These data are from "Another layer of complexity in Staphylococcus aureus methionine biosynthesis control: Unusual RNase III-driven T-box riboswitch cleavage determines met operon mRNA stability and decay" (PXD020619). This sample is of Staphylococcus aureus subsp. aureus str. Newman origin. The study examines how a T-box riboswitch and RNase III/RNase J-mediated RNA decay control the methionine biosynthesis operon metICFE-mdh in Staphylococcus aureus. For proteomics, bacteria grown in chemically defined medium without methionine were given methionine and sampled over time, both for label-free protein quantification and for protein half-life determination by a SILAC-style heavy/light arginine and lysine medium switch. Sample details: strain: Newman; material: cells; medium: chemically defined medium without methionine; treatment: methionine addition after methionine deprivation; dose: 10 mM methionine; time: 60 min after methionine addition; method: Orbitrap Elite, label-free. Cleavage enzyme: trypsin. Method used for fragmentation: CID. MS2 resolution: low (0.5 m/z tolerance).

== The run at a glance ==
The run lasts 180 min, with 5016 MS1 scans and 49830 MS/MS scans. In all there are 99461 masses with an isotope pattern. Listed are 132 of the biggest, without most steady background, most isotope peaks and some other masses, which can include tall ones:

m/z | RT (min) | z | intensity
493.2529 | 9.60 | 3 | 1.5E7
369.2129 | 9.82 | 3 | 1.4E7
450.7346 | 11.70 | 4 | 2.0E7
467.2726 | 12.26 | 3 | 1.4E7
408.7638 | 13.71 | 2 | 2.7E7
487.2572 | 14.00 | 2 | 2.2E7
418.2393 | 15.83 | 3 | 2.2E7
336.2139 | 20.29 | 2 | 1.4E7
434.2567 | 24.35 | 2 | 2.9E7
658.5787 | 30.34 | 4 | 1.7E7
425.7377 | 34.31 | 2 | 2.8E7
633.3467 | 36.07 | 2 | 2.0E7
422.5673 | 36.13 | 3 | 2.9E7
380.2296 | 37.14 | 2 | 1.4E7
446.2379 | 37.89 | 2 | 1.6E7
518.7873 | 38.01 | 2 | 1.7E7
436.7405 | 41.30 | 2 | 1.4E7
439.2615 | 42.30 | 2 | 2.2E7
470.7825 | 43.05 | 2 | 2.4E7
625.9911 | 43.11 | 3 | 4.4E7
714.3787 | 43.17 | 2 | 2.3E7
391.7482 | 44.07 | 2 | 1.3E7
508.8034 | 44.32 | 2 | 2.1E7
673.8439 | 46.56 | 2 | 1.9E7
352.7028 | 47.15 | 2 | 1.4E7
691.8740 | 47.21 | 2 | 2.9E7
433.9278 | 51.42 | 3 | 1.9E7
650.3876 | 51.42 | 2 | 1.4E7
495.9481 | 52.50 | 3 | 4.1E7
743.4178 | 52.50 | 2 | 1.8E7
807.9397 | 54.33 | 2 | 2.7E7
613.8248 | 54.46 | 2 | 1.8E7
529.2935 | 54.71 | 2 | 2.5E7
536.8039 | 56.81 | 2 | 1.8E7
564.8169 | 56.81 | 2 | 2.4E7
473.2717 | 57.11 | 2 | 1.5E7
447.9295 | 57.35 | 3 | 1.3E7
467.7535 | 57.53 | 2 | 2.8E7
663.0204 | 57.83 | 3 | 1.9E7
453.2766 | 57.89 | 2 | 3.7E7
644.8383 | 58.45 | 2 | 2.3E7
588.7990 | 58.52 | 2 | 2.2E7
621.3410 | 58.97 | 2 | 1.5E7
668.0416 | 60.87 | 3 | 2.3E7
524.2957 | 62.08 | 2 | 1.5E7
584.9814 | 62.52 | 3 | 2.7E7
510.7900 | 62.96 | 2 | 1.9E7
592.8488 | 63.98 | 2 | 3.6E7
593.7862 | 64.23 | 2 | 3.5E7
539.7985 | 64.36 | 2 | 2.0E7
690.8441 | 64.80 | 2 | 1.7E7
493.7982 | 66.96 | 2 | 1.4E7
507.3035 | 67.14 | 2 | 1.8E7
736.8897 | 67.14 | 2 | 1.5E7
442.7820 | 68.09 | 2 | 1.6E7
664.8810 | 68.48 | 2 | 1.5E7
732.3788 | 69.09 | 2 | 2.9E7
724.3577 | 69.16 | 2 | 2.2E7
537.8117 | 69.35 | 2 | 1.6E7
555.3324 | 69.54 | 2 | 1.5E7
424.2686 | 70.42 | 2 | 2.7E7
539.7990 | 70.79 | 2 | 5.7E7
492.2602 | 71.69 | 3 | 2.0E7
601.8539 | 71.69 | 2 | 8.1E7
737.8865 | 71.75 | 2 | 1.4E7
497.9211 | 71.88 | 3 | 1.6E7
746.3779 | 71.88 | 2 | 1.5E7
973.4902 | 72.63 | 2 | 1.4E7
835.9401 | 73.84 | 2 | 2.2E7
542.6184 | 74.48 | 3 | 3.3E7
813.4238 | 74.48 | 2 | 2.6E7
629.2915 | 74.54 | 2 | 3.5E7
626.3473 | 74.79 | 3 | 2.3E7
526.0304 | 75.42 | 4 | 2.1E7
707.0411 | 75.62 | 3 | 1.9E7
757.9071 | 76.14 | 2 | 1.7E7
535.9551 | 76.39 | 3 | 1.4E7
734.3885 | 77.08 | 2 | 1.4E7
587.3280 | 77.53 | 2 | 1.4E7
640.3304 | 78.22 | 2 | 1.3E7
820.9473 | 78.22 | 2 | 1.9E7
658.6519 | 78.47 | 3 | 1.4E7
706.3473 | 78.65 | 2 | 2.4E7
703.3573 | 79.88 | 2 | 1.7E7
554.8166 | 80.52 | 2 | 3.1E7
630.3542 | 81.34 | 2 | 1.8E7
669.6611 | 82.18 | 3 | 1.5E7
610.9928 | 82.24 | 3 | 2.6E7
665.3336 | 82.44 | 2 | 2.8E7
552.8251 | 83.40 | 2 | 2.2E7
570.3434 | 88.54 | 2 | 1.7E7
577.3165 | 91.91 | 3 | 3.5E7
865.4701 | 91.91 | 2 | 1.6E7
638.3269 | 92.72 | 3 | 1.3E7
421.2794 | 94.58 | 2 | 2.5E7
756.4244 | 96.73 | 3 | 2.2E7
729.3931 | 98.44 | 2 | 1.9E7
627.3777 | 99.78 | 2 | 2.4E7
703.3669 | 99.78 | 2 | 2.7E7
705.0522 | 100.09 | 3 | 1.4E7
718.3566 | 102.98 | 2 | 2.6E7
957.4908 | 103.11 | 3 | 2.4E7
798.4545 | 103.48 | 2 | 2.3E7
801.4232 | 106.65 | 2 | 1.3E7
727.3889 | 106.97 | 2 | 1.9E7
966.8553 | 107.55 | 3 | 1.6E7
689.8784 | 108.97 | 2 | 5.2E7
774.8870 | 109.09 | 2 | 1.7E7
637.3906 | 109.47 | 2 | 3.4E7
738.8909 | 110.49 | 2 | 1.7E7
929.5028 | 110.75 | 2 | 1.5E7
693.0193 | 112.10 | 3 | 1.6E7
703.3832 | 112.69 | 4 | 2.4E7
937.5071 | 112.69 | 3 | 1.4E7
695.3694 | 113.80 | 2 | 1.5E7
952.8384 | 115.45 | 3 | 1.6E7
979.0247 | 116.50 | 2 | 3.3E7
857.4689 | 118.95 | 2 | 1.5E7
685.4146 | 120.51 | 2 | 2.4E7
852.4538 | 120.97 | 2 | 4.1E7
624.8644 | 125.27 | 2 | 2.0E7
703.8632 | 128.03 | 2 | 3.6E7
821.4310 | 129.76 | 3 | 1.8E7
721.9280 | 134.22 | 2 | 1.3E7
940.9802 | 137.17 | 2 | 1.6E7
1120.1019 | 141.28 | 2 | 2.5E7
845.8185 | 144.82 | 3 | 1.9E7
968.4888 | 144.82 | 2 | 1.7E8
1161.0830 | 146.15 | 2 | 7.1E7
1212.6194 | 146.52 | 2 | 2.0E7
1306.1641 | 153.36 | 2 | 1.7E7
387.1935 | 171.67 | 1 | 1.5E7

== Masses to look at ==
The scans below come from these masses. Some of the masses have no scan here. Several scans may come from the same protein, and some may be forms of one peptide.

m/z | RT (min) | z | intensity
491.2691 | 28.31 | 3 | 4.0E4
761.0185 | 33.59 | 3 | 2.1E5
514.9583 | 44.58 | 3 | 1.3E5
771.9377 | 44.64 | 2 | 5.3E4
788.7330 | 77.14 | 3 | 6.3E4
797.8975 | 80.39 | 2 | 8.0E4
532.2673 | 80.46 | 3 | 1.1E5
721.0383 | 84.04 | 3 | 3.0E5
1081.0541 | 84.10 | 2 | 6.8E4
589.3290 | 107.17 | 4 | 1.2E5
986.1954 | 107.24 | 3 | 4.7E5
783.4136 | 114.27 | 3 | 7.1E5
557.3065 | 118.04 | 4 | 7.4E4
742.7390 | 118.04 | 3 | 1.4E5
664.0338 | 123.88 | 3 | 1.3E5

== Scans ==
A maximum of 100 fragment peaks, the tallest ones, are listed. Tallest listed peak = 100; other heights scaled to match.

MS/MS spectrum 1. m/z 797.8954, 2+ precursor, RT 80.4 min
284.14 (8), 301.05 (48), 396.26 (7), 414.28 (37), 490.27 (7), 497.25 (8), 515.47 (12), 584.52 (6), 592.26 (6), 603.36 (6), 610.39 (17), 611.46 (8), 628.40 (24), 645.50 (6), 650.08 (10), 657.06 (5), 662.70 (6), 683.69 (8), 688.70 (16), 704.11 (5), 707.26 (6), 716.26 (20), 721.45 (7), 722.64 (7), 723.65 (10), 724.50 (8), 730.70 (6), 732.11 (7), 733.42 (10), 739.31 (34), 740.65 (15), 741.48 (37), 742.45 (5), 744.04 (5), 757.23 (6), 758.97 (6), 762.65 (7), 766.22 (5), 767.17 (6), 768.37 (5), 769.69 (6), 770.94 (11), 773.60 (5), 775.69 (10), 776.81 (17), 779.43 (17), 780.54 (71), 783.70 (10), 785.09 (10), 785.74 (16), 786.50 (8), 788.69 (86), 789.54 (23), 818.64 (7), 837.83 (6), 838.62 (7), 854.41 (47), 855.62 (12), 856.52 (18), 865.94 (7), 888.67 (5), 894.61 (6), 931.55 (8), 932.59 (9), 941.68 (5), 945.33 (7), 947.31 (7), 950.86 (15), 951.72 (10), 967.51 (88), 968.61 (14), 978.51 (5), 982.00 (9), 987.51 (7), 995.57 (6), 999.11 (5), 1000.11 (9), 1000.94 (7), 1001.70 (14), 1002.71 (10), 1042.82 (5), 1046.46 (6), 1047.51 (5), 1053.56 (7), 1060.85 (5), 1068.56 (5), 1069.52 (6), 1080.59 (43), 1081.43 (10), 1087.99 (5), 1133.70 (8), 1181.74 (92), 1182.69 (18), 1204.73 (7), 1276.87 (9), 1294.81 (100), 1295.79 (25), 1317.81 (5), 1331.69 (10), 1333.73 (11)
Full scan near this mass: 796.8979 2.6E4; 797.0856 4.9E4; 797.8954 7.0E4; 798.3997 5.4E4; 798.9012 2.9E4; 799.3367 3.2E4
What each peak is: 1294.81: y11+; 1181.74: y10+; 967.51: y8+; 788.69: precursor-H2O++; 301.05: b2+; 854.41: y7+; 1080.59: y9+; 414.28: b3+; 741.48: b6+; 739.31: y6+; 1295.79: y11+ iso1; 628.40: b5+; 856.52: b7+; 1182.69: y10+ iso1; 610.39: b5-H2O+; 968.61: y8+ iso1; 1333.73: b11+; 1081.43: y9+ iso1; 497.25: b4-H2O+; 611.46: b5-H2O+ iso1; 1133.70: b9+; 721.45: y6-H2O+; 396.26: b3-H2O+; 1204.73: b10+; 742.45: b6+ iso1
Proposed sequence: YHLTLLDNYAESR
Est. probability: 99%
Close rivals: none

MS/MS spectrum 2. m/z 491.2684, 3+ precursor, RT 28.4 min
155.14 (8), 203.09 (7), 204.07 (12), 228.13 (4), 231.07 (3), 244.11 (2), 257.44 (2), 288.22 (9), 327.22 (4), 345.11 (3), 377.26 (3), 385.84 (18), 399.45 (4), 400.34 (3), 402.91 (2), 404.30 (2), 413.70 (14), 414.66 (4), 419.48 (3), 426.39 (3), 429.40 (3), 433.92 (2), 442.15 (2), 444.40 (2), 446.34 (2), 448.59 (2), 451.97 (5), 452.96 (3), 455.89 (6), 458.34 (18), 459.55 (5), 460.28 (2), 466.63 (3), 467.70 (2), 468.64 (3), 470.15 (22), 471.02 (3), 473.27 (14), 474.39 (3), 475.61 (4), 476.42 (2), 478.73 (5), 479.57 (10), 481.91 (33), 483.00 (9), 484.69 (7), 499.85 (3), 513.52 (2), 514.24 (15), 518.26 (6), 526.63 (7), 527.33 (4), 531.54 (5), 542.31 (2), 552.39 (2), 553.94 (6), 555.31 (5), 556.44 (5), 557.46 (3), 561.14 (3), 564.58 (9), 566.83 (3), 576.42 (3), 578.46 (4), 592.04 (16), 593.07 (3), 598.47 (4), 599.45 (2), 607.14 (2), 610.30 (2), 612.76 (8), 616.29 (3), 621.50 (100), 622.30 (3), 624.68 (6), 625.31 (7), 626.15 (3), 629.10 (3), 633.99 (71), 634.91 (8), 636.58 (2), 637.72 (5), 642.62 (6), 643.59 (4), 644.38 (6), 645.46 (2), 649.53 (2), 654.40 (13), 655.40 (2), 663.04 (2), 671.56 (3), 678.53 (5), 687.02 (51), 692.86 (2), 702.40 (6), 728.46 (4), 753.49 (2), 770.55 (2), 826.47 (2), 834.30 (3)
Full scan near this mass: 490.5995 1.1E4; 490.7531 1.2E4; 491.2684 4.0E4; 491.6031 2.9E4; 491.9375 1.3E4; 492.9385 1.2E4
What each peak is: 621.50: y10++; 687.02: y11++; 385.84: y6++; 458.34: y11+++; 514.24: y4+; 479.57: b8++; 564.58: y9++; 288.22: y2+; 702.40: b6+; 231.07: b2+; 345.11: b3+; 770.55: y6+
Proposed sequence: VMNEIDKKPELR
Est. probability: 99%
Close rivals: none

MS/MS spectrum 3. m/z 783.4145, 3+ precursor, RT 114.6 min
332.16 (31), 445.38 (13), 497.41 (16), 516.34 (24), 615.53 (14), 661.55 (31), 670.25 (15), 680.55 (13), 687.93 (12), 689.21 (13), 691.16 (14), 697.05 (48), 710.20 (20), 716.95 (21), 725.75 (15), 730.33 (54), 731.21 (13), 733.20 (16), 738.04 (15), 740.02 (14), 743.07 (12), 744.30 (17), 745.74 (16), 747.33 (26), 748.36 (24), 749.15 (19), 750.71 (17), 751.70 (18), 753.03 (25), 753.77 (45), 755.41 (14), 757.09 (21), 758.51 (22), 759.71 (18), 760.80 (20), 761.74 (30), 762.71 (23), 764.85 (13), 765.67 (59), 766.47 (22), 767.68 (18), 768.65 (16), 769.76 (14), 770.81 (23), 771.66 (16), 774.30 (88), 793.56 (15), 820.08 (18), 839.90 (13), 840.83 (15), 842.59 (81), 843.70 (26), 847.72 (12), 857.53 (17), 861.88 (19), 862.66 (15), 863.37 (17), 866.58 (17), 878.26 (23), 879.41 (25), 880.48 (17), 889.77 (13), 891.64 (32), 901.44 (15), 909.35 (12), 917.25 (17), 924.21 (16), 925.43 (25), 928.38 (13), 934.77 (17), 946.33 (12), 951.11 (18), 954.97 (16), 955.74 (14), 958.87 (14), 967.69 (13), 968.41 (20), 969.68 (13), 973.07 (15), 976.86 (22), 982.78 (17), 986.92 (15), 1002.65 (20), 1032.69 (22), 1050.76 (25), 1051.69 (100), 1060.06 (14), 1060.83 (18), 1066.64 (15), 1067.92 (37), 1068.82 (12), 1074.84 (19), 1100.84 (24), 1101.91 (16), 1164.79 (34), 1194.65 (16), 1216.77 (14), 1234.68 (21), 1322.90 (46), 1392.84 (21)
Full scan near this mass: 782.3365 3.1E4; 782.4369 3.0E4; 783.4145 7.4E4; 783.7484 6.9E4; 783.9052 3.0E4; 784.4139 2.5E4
What each peak is: 765.67: b13++; 730.33: b6+; 697.05: b18+++ or b12++; 753.77: y13++; 866.58: y15++; 731.21: b6+ iso1
Proposed sequence: KVMQ[+0.9840]ELLDIHGQHETQSLLK
Est. probability: 60%
Close rivals: KVMQELLDIHGQHETQSLLK via the M+1 peak (prob. 10%); KVMQELLDIHGQ[+0.9840]HETQSLLK (prob. 10%)

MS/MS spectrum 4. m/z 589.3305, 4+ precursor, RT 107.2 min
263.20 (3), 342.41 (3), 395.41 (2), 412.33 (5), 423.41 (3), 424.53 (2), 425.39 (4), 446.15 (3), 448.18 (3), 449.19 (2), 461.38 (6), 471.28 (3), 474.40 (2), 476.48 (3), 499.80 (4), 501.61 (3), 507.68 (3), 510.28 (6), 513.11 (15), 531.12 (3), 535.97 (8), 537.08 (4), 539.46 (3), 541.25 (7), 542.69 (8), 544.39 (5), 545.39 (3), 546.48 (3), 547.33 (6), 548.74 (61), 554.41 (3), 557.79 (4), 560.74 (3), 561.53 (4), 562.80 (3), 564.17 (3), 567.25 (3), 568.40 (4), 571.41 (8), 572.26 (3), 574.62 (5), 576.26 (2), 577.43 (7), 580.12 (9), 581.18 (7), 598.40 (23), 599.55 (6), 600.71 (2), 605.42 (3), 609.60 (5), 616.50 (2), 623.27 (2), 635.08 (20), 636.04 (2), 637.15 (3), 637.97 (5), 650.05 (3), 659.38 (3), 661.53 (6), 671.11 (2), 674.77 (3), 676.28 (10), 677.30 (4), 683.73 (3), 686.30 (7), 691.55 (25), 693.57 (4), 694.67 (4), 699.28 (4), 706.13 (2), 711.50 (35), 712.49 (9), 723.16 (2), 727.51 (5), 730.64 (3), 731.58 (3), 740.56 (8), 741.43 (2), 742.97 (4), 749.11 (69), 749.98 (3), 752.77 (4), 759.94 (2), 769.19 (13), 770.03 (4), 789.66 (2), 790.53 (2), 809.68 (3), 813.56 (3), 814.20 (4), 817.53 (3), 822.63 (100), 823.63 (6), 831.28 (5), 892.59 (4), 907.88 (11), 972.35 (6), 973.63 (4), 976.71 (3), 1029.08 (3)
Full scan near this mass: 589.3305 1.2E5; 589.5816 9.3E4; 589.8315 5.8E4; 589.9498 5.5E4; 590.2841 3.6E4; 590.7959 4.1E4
What each peak is: 822.63: y14++; 749.11: y13++; 548.74: y14+++; 711.50: b7+; 691.55: y12++; 598.40: b6+; 635.08: y11++; 513.11: y9++; 907.88: y16++; 676.28: y6-H2O+; 712.49: b7+ iso1; 599.55: b6+ iso1; 412.33: b4+; 677.30: y6-H2O+ iso1; 973.63: b9+
Proposed sequence: KAVIEGIFDIDESKDAIHILK
Est. probability: 99%
Close rivals: none

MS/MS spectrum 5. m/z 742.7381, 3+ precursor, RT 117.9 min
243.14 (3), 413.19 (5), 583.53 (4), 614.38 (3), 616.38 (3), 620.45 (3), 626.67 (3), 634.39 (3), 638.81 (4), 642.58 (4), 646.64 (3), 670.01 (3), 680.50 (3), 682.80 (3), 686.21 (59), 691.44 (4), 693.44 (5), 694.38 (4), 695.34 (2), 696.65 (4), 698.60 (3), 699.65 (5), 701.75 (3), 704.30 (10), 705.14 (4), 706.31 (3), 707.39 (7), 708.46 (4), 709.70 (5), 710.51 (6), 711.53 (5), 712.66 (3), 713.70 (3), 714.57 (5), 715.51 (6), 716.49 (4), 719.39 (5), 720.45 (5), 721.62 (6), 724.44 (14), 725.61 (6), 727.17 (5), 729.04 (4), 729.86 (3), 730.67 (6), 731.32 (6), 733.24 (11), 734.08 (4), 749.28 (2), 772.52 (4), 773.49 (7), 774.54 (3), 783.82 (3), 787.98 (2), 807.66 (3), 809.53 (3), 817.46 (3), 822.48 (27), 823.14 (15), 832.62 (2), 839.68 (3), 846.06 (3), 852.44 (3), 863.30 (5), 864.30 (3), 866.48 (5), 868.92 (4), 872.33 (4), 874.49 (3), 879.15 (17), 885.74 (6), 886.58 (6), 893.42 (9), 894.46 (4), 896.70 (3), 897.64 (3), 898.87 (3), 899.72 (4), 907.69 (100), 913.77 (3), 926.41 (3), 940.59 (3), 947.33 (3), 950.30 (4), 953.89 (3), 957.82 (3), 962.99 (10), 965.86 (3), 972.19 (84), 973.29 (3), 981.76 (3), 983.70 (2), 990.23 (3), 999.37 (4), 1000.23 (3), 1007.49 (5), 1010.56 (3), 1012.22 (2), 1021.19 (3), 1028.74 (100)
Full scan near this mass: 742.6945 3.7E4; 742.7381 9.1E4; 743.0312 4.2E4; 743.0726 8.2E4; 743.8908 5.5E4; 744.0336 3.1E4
What each peak is: 907.69: y16++; 1028.74: y18++; 972.19: y17++; 686.21: y18+++; 822.48: y14++; 879.15: y15++; 962.99: y17-H2O++; 413.19: b4+; 809.53: y7+
Proposed sequence: AVIEGIFDIDESKDAIHILK
Est. probability: 99%
Close rivals: none

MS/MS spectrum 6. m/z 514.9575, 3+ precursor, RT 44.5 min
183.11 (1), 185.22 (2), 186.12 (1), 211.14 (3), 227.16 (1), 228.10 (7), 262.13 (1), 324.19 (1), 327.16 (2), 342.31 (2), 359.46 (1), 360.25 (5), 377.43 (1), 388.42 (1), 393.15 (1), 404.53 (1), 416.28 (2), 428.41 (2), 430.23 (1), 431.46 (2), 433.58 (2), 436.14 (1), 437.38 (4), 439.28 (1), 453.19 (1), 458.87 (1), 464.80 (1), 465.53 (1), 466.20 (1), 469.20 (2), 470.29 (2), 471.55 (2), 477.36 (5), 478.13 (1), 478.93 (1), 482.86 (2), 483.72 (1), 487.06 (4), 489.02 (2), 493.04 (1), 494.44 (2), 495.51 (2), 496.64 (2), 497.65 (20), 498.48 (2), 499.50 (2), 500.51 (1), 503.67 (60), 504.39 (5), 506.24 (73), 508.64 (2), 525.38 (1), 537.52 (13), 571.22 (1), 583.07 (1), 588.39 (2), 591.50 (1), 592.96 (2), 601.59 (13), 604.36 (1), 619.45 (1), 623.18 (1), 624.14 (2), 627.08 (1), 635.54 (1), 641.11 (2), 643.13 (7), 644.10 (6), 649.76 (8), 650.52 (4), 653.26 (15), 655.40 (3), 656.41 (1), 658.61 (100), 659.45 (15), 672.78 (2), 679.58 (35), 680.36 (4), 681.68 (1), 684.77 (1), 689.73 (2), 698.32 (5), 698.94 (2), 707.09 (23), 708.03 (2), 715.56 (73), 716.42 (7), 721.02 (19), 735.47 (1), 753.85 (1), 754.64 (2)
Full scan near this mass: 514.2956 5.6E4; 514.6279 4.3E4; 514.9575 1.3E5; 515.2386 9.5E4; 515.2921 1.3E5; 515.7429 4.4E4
What each peak is: 658.61: y11++; 715.56: y12++; 497.65: b9-H2O++; 653.26: b6-NH3+; 601.59: y10++; 537.52: y9++; 649.76: y11-H2O++ or y11-NH3++; 228.10: b2+; 437.38: y7++; 487.06: y8++; 211.14: b2-NH3+
Proposed sequence: INNQTVTLQDLRK
Est. probability: 95%
Close rivals: none

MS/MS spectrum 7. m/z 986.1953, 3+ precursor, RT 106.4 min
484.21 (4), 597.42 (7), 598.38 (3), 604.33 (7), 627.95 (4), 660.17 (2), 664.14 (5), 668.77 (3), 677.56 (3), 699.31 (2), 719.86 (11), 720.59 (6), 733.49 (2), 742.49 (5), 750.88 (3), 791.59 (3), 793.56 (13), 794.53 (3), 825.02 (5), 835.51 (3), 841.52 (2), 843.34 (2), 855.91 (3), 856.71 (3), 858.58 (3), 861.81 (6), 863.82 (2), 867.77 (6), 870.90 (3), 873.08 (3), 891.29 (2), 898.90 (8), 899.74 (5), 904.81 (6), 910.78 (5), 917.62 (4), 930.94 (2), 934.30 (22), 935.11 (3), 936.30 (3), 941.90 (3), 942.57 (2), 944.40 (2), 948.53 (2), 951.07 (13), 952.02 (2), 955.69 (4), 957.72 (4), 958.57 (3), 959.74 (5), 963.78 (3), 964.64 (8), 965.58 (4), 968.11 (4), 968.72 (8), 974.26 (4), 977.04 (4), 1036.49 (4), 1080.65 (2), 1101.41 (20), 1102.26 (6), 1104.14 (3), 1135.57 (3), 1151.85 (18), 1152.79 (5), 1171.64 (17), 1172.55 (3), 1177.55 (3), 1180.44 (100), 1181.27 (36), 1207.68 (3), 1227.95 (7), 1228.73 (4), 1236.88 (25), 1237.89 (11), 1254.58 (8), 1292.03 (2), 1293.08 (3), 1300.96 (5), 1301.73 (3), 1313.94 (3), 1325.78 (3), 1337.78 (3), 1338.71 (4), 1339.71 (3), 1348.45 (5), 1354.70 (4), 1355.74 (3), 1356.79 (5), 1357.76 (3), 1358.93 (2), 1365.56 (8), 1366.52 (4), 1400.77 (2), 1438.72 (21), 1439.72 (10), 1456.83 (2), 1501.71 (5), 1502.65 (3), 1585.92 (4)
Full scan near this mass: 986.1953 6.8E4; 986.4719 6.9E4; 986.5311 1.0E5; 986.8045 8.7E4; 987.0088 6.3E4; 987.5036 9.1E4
What each peak is: 1180.44: y21++; 597.42: b5+
Proposed sequence: KLEEPNIDGIEFVEFLISPNKGEPLK via the M+1 peak
Est. probability: 20%
Close rivals: DIKIM[+15.9949]TTLHGTDITVLGYDHSLQGAIK (prob. 5%)
The fragments do not clearly separate these candidates.

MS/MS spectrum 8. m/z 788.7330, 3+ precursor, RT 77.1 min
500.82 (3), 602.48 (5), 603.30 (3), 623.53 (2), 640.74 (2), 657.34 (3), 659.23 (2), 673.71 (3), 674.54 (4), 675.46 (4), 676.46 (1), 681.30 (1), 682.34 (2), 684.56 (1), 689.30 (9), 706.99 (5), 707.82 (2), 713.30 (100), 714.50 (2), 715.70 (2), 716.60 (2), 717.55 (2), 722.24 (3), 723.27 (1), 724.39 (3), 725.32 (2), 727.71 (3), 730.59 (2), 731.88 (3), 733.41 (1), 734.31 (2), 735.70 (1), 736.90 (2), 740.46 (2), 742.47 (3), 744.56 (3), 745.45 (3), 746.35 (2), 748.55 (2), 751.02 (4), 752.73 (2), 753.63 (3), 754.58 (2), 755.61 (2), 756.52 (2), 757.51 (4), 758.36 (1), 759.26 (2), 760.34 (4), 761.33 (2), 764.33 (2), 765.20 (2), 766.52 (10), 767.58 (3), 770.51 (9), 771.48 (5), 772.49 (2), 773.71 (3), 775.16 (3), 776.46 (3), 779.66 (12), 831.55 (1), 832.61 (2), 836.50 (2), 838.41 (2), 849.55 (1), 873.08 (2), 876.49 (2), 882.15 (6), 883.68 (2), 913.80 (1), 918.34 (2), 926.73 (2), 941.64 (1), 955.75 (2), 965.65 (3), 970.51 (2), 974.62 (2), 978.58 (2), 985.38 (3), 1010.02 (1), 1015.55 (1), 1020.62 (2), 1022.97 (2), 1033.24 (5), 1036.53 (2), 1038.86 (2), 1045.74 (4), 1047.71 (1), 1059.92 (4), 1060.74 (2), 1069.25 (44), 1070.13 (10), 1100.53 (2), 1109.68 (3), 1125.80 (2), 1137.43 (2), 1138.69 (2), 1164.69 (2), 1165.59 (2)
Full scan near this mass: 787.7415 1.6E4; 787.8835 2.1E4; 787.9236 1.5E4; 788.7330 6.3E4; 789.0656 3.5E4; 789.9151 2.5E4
What each peak is: 689.30: y7+; 770.51: y8-H2O+
Proposed sequence: SRGQTAILFDEVDSGVSGQAAQK
Est. probability: 55%
Close rivals: none

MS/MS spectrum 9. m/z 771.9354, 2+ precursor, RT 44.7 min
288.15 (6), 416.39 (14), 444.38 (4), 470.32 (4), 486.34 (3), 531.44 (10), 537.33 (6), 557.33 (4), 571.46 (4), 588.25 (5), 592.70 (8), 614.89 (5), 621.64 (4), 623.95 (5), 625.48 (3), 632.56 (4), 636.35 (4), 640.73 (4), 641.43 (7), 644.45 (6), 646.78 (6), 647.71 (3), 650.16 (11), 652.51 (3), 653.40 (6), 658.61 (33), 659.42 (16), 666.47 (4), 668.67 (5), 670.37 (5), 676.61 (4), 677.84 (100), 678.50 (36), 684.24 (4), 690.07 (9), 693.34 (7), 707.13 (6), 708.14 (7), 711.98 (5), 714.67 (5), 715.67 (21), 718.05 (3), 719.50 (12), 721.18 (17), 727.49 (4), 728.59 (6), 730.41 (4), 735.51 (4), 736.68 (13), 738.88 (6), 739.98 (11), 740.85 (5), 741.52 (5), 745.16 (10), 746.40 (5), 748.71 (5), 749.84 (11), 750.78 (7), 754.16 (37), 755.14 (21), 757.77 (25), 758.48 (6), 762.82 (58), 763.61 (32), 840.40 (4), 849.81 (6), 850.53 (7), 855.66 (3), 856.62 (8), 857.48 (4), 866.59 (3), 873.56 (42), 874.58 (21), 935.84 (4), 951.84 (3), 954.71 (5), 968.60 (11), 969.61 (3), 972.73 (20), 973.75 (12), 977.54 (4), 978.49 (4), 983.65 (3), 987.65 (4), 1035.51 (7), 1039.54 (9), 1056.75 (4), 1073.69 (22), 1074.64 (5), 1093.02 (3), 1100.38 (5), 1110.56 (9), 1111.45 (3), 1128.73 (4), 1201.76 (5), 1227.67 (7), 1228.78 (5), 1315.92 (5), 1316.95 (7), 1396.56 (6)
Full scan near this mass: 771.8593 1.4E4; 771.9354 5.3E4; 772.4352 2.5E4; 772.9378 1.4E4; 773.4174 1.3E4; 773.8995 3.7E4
What each peak is: 762.82: precursor-H2O++; 873.56: y7+; 658.61: y11++; 1073.69: y9+; 874.58: y7+ iso1; 715.67: y12++; 972.73: y8+; 659.42: y5+; 416.39: y3+; 973.75: y8+ iso1; 531.44: y4+; 1110.56: b10-NH3+; 690.07: b12-H2O++; 641.43: y5-H2O+; 653.40: b6-NH3+; 670.37: b6+; 1074.64: y9+ iso1; 1201.76: y10+; 954.71: y8-H2O+; 470.32: b4+; 1056.75: y9-NH3+; 571.46: b5+; 855.66: y7-H2O+; 1111.45: b10-NH3+ iso1; 866.59: b8-H2O+
Proposed sequence: INNQTVTLQDLRK
Est. probability: 99%
Close rivals: none

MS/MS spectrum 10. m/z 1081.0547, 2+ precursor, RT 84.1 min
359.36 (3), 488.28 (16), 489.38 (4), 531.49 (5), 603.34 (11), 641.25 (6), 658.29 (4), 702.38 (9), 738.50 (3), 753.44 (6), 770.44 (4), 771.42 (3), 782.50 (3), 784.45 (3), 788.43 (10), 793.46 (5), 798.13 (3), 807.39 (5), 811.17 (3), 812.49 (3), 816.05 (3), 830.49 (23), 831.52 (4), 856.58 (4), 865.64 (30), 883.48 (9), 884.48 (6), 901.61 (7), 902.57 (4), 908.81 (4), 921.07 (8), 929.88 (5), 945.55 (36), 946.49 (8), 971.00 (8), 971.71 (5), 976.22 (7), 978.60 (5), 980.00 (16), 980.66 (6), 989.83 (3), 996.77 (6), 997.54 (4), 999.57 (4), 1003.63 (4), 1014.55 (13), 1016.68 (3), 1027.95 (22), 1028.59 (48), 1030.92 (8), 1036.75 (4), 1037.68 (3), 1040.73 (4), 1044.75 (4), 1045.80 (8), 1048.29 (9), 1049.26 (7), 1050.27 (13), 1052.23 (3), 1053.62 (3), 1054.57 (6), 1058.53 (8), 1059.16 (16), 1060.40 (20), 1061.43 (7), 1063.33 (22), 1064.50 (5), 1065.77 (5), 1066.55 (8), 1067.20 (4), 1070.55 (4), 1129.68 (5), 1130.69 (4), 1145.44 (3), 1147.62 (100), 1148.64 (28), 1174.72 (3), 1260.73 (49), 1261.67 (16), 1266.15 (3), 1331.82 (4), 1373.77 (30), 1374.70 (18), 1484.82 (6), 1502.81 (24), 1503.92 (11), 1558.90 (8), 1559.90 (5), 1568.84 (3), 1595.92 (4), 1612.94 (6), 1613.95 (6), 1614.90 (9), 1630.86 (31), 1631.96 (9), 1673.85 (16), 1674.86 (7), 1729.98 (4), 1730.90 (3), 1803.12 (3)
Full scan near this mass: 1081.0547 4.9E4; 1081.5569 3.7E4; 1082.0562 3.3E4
What each peak is: 1147.62: y10+; 1260.73: y11+; 945.55: y8+; 1630.86: y14+; 1373.77: y12+; 865.64: y15++; 1148.64: y10+ iso1; 1502.81: y13+; 830.49: y7+; 1060.40: y9+; 1374.70: y12+ iso1; 488.28: y4+; 1673.85: b15+; 1261.67: y11+ iso1; 980.00: y17++; 1014.55: b9+; 1503.92: y13+ iso1; 603.34: y5+; 788.43: b7+; 883.48: b8-H2O+; 1631.96: y14+ iso1; 702.38: y6+; 1558.90: b14+; 971.00: y17-H2O++; 946.49: y8+ iso1; 1061.43: y9+ iso1; 901.61: b8+; 1674.86: b15+ iso1; 1613.95: y14-H2O+ iso1; 1612.94: y14-H2O+; 1484.82: y13-H2O+; 1559.90: b14+ iso1; 489.38: y4+ iso1; 902.57: b8+ iso1; 1729.98: y15+; 770.44: b7-H2O+; 831.52: y7+ iso1; 816.05: y14++; 812.49: y7-H2O+; 1730.90: y15+ iso1; 359.36: y3+
Proposed sequence: TTTQVQELISDDKVDEIAR
Est. probability: 99%
Close rivals: none

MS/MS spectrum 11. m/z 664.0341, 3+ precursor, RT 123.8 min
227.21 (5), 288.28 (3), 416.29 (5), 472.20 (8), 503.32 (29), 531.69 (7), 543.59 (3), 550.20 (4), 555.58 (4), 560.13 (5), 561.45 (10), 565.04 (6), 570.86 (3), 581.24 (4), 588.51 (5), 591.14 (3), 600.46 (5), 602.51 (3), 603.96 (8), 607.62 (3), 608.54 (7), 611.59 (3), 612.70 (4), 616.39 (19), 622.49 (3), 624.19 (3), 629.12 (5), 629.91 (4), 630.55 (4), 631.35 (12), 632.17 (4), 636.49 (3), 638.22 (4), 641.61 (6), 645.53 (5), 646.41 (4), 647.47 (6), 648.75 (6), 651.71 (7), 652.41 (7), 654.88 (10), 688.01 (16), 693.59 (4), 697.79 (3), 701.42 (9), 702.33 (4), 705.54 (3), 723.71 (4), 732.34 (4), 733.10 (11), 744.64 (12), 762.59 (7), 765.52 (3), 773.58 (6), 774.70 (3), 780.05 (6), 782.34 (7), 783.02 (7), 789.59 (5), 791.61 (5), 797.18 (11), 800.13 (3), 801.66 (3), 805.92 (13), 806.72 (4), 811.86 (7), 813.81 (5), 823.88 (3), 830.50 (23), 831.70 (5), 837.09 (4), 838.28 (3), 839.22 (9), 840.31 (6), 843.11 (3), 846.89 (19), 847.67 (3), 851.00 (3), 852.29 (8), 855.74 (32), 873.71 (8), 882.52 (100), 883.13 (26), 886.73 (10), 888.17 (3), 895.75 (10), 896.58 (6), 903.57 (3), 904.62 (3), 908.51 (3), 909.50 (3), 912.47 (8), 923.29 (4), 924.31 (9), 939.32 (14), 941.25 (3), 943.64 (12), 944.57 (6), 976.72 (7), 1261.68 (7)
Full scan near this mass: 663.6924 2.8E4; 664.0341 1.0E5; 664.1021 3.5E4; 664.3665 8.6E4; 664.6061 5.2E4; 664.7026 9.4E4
What each peak is: 882.52: y15++; 503.32: y4+; 616.39: y5+; 846.89: y14++; 688.01: b12++; 939.32: y16++; 744.64: b13++; 631.35: b11++; 733.10: y12++; 852.29: b15++; 1261.68: b11+; 416.29: y3+; 227.21: b2+; 288.28: y2+
Proposed sequence: ILADLEESKFDILSQLR
Est. probability: 99%
Close rivals: none

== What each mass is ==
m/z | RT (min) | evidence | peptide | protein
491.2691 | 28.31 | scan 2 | VMNEIDKKPELR | Cyclic-di-AMP phosphodiesterase (A0A0H3K601)
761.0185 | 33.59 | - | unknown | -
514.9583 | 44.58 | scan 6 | INNQTVTLQDLRK | recN
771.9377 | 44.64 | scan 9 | INNQTVTLQDLRK | recN
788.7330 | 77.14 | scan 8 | SRGQTAILFDEVDSGVSGQAAQK (uncertain) | recN, if the peptide is right
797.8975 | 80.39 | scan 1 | YHLTLLDNYAESR | recN
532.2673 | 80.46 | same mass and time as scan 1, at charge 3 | YHLTLLDNYAESR | recN
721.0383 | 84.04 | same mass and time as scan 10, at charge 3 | TTTQVQELISDDKVDEIAR | recN
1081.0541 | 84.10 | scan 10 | TTTQVQELISDDKVDEIAR | recN
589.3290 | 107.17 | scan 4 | KAVIEGIFDIDESKDAIHILK | recN
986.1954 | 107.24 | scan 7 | KLEEPNIDGIEFVEFLISPNKGEPLK via the M+1 peak (only a guess) | recN, if the peptide is right
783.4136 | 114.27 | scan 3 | KVMQ[+0.9840]ELLDIHGQHETQSLLK (uncertain) | recN, if the peptide is right
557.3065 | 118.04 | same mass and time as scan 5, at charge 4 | AVIEGIFDIDESKDAIHILK | recN
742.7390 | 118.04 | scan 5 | AVIEGIFDIDESKDAIHILK | recN
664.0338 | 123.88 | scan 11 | ILADLEESKFDILSQLR | Cyclic-di-AMP phosphodiesterase (A0A0H3K601)

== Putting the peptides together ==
- Scans 1, 4, 5, 6, 9 and 10: 5 peptides of DNA repair protein RecN (recN, A0A0H3KCW4). These scans cover residues 61-81, 108-120, 142-154 and 515-533 of its 559 residues. Scans 3, 7 and 8 may belong here too.
- Scans 2 and 11: 2 peptides of Cyclic-di-AMP phosphodiesterase (NWMN_0013, A0A0H3K601). These scans cover residues 233-249 and 384-395 of its 655 residues.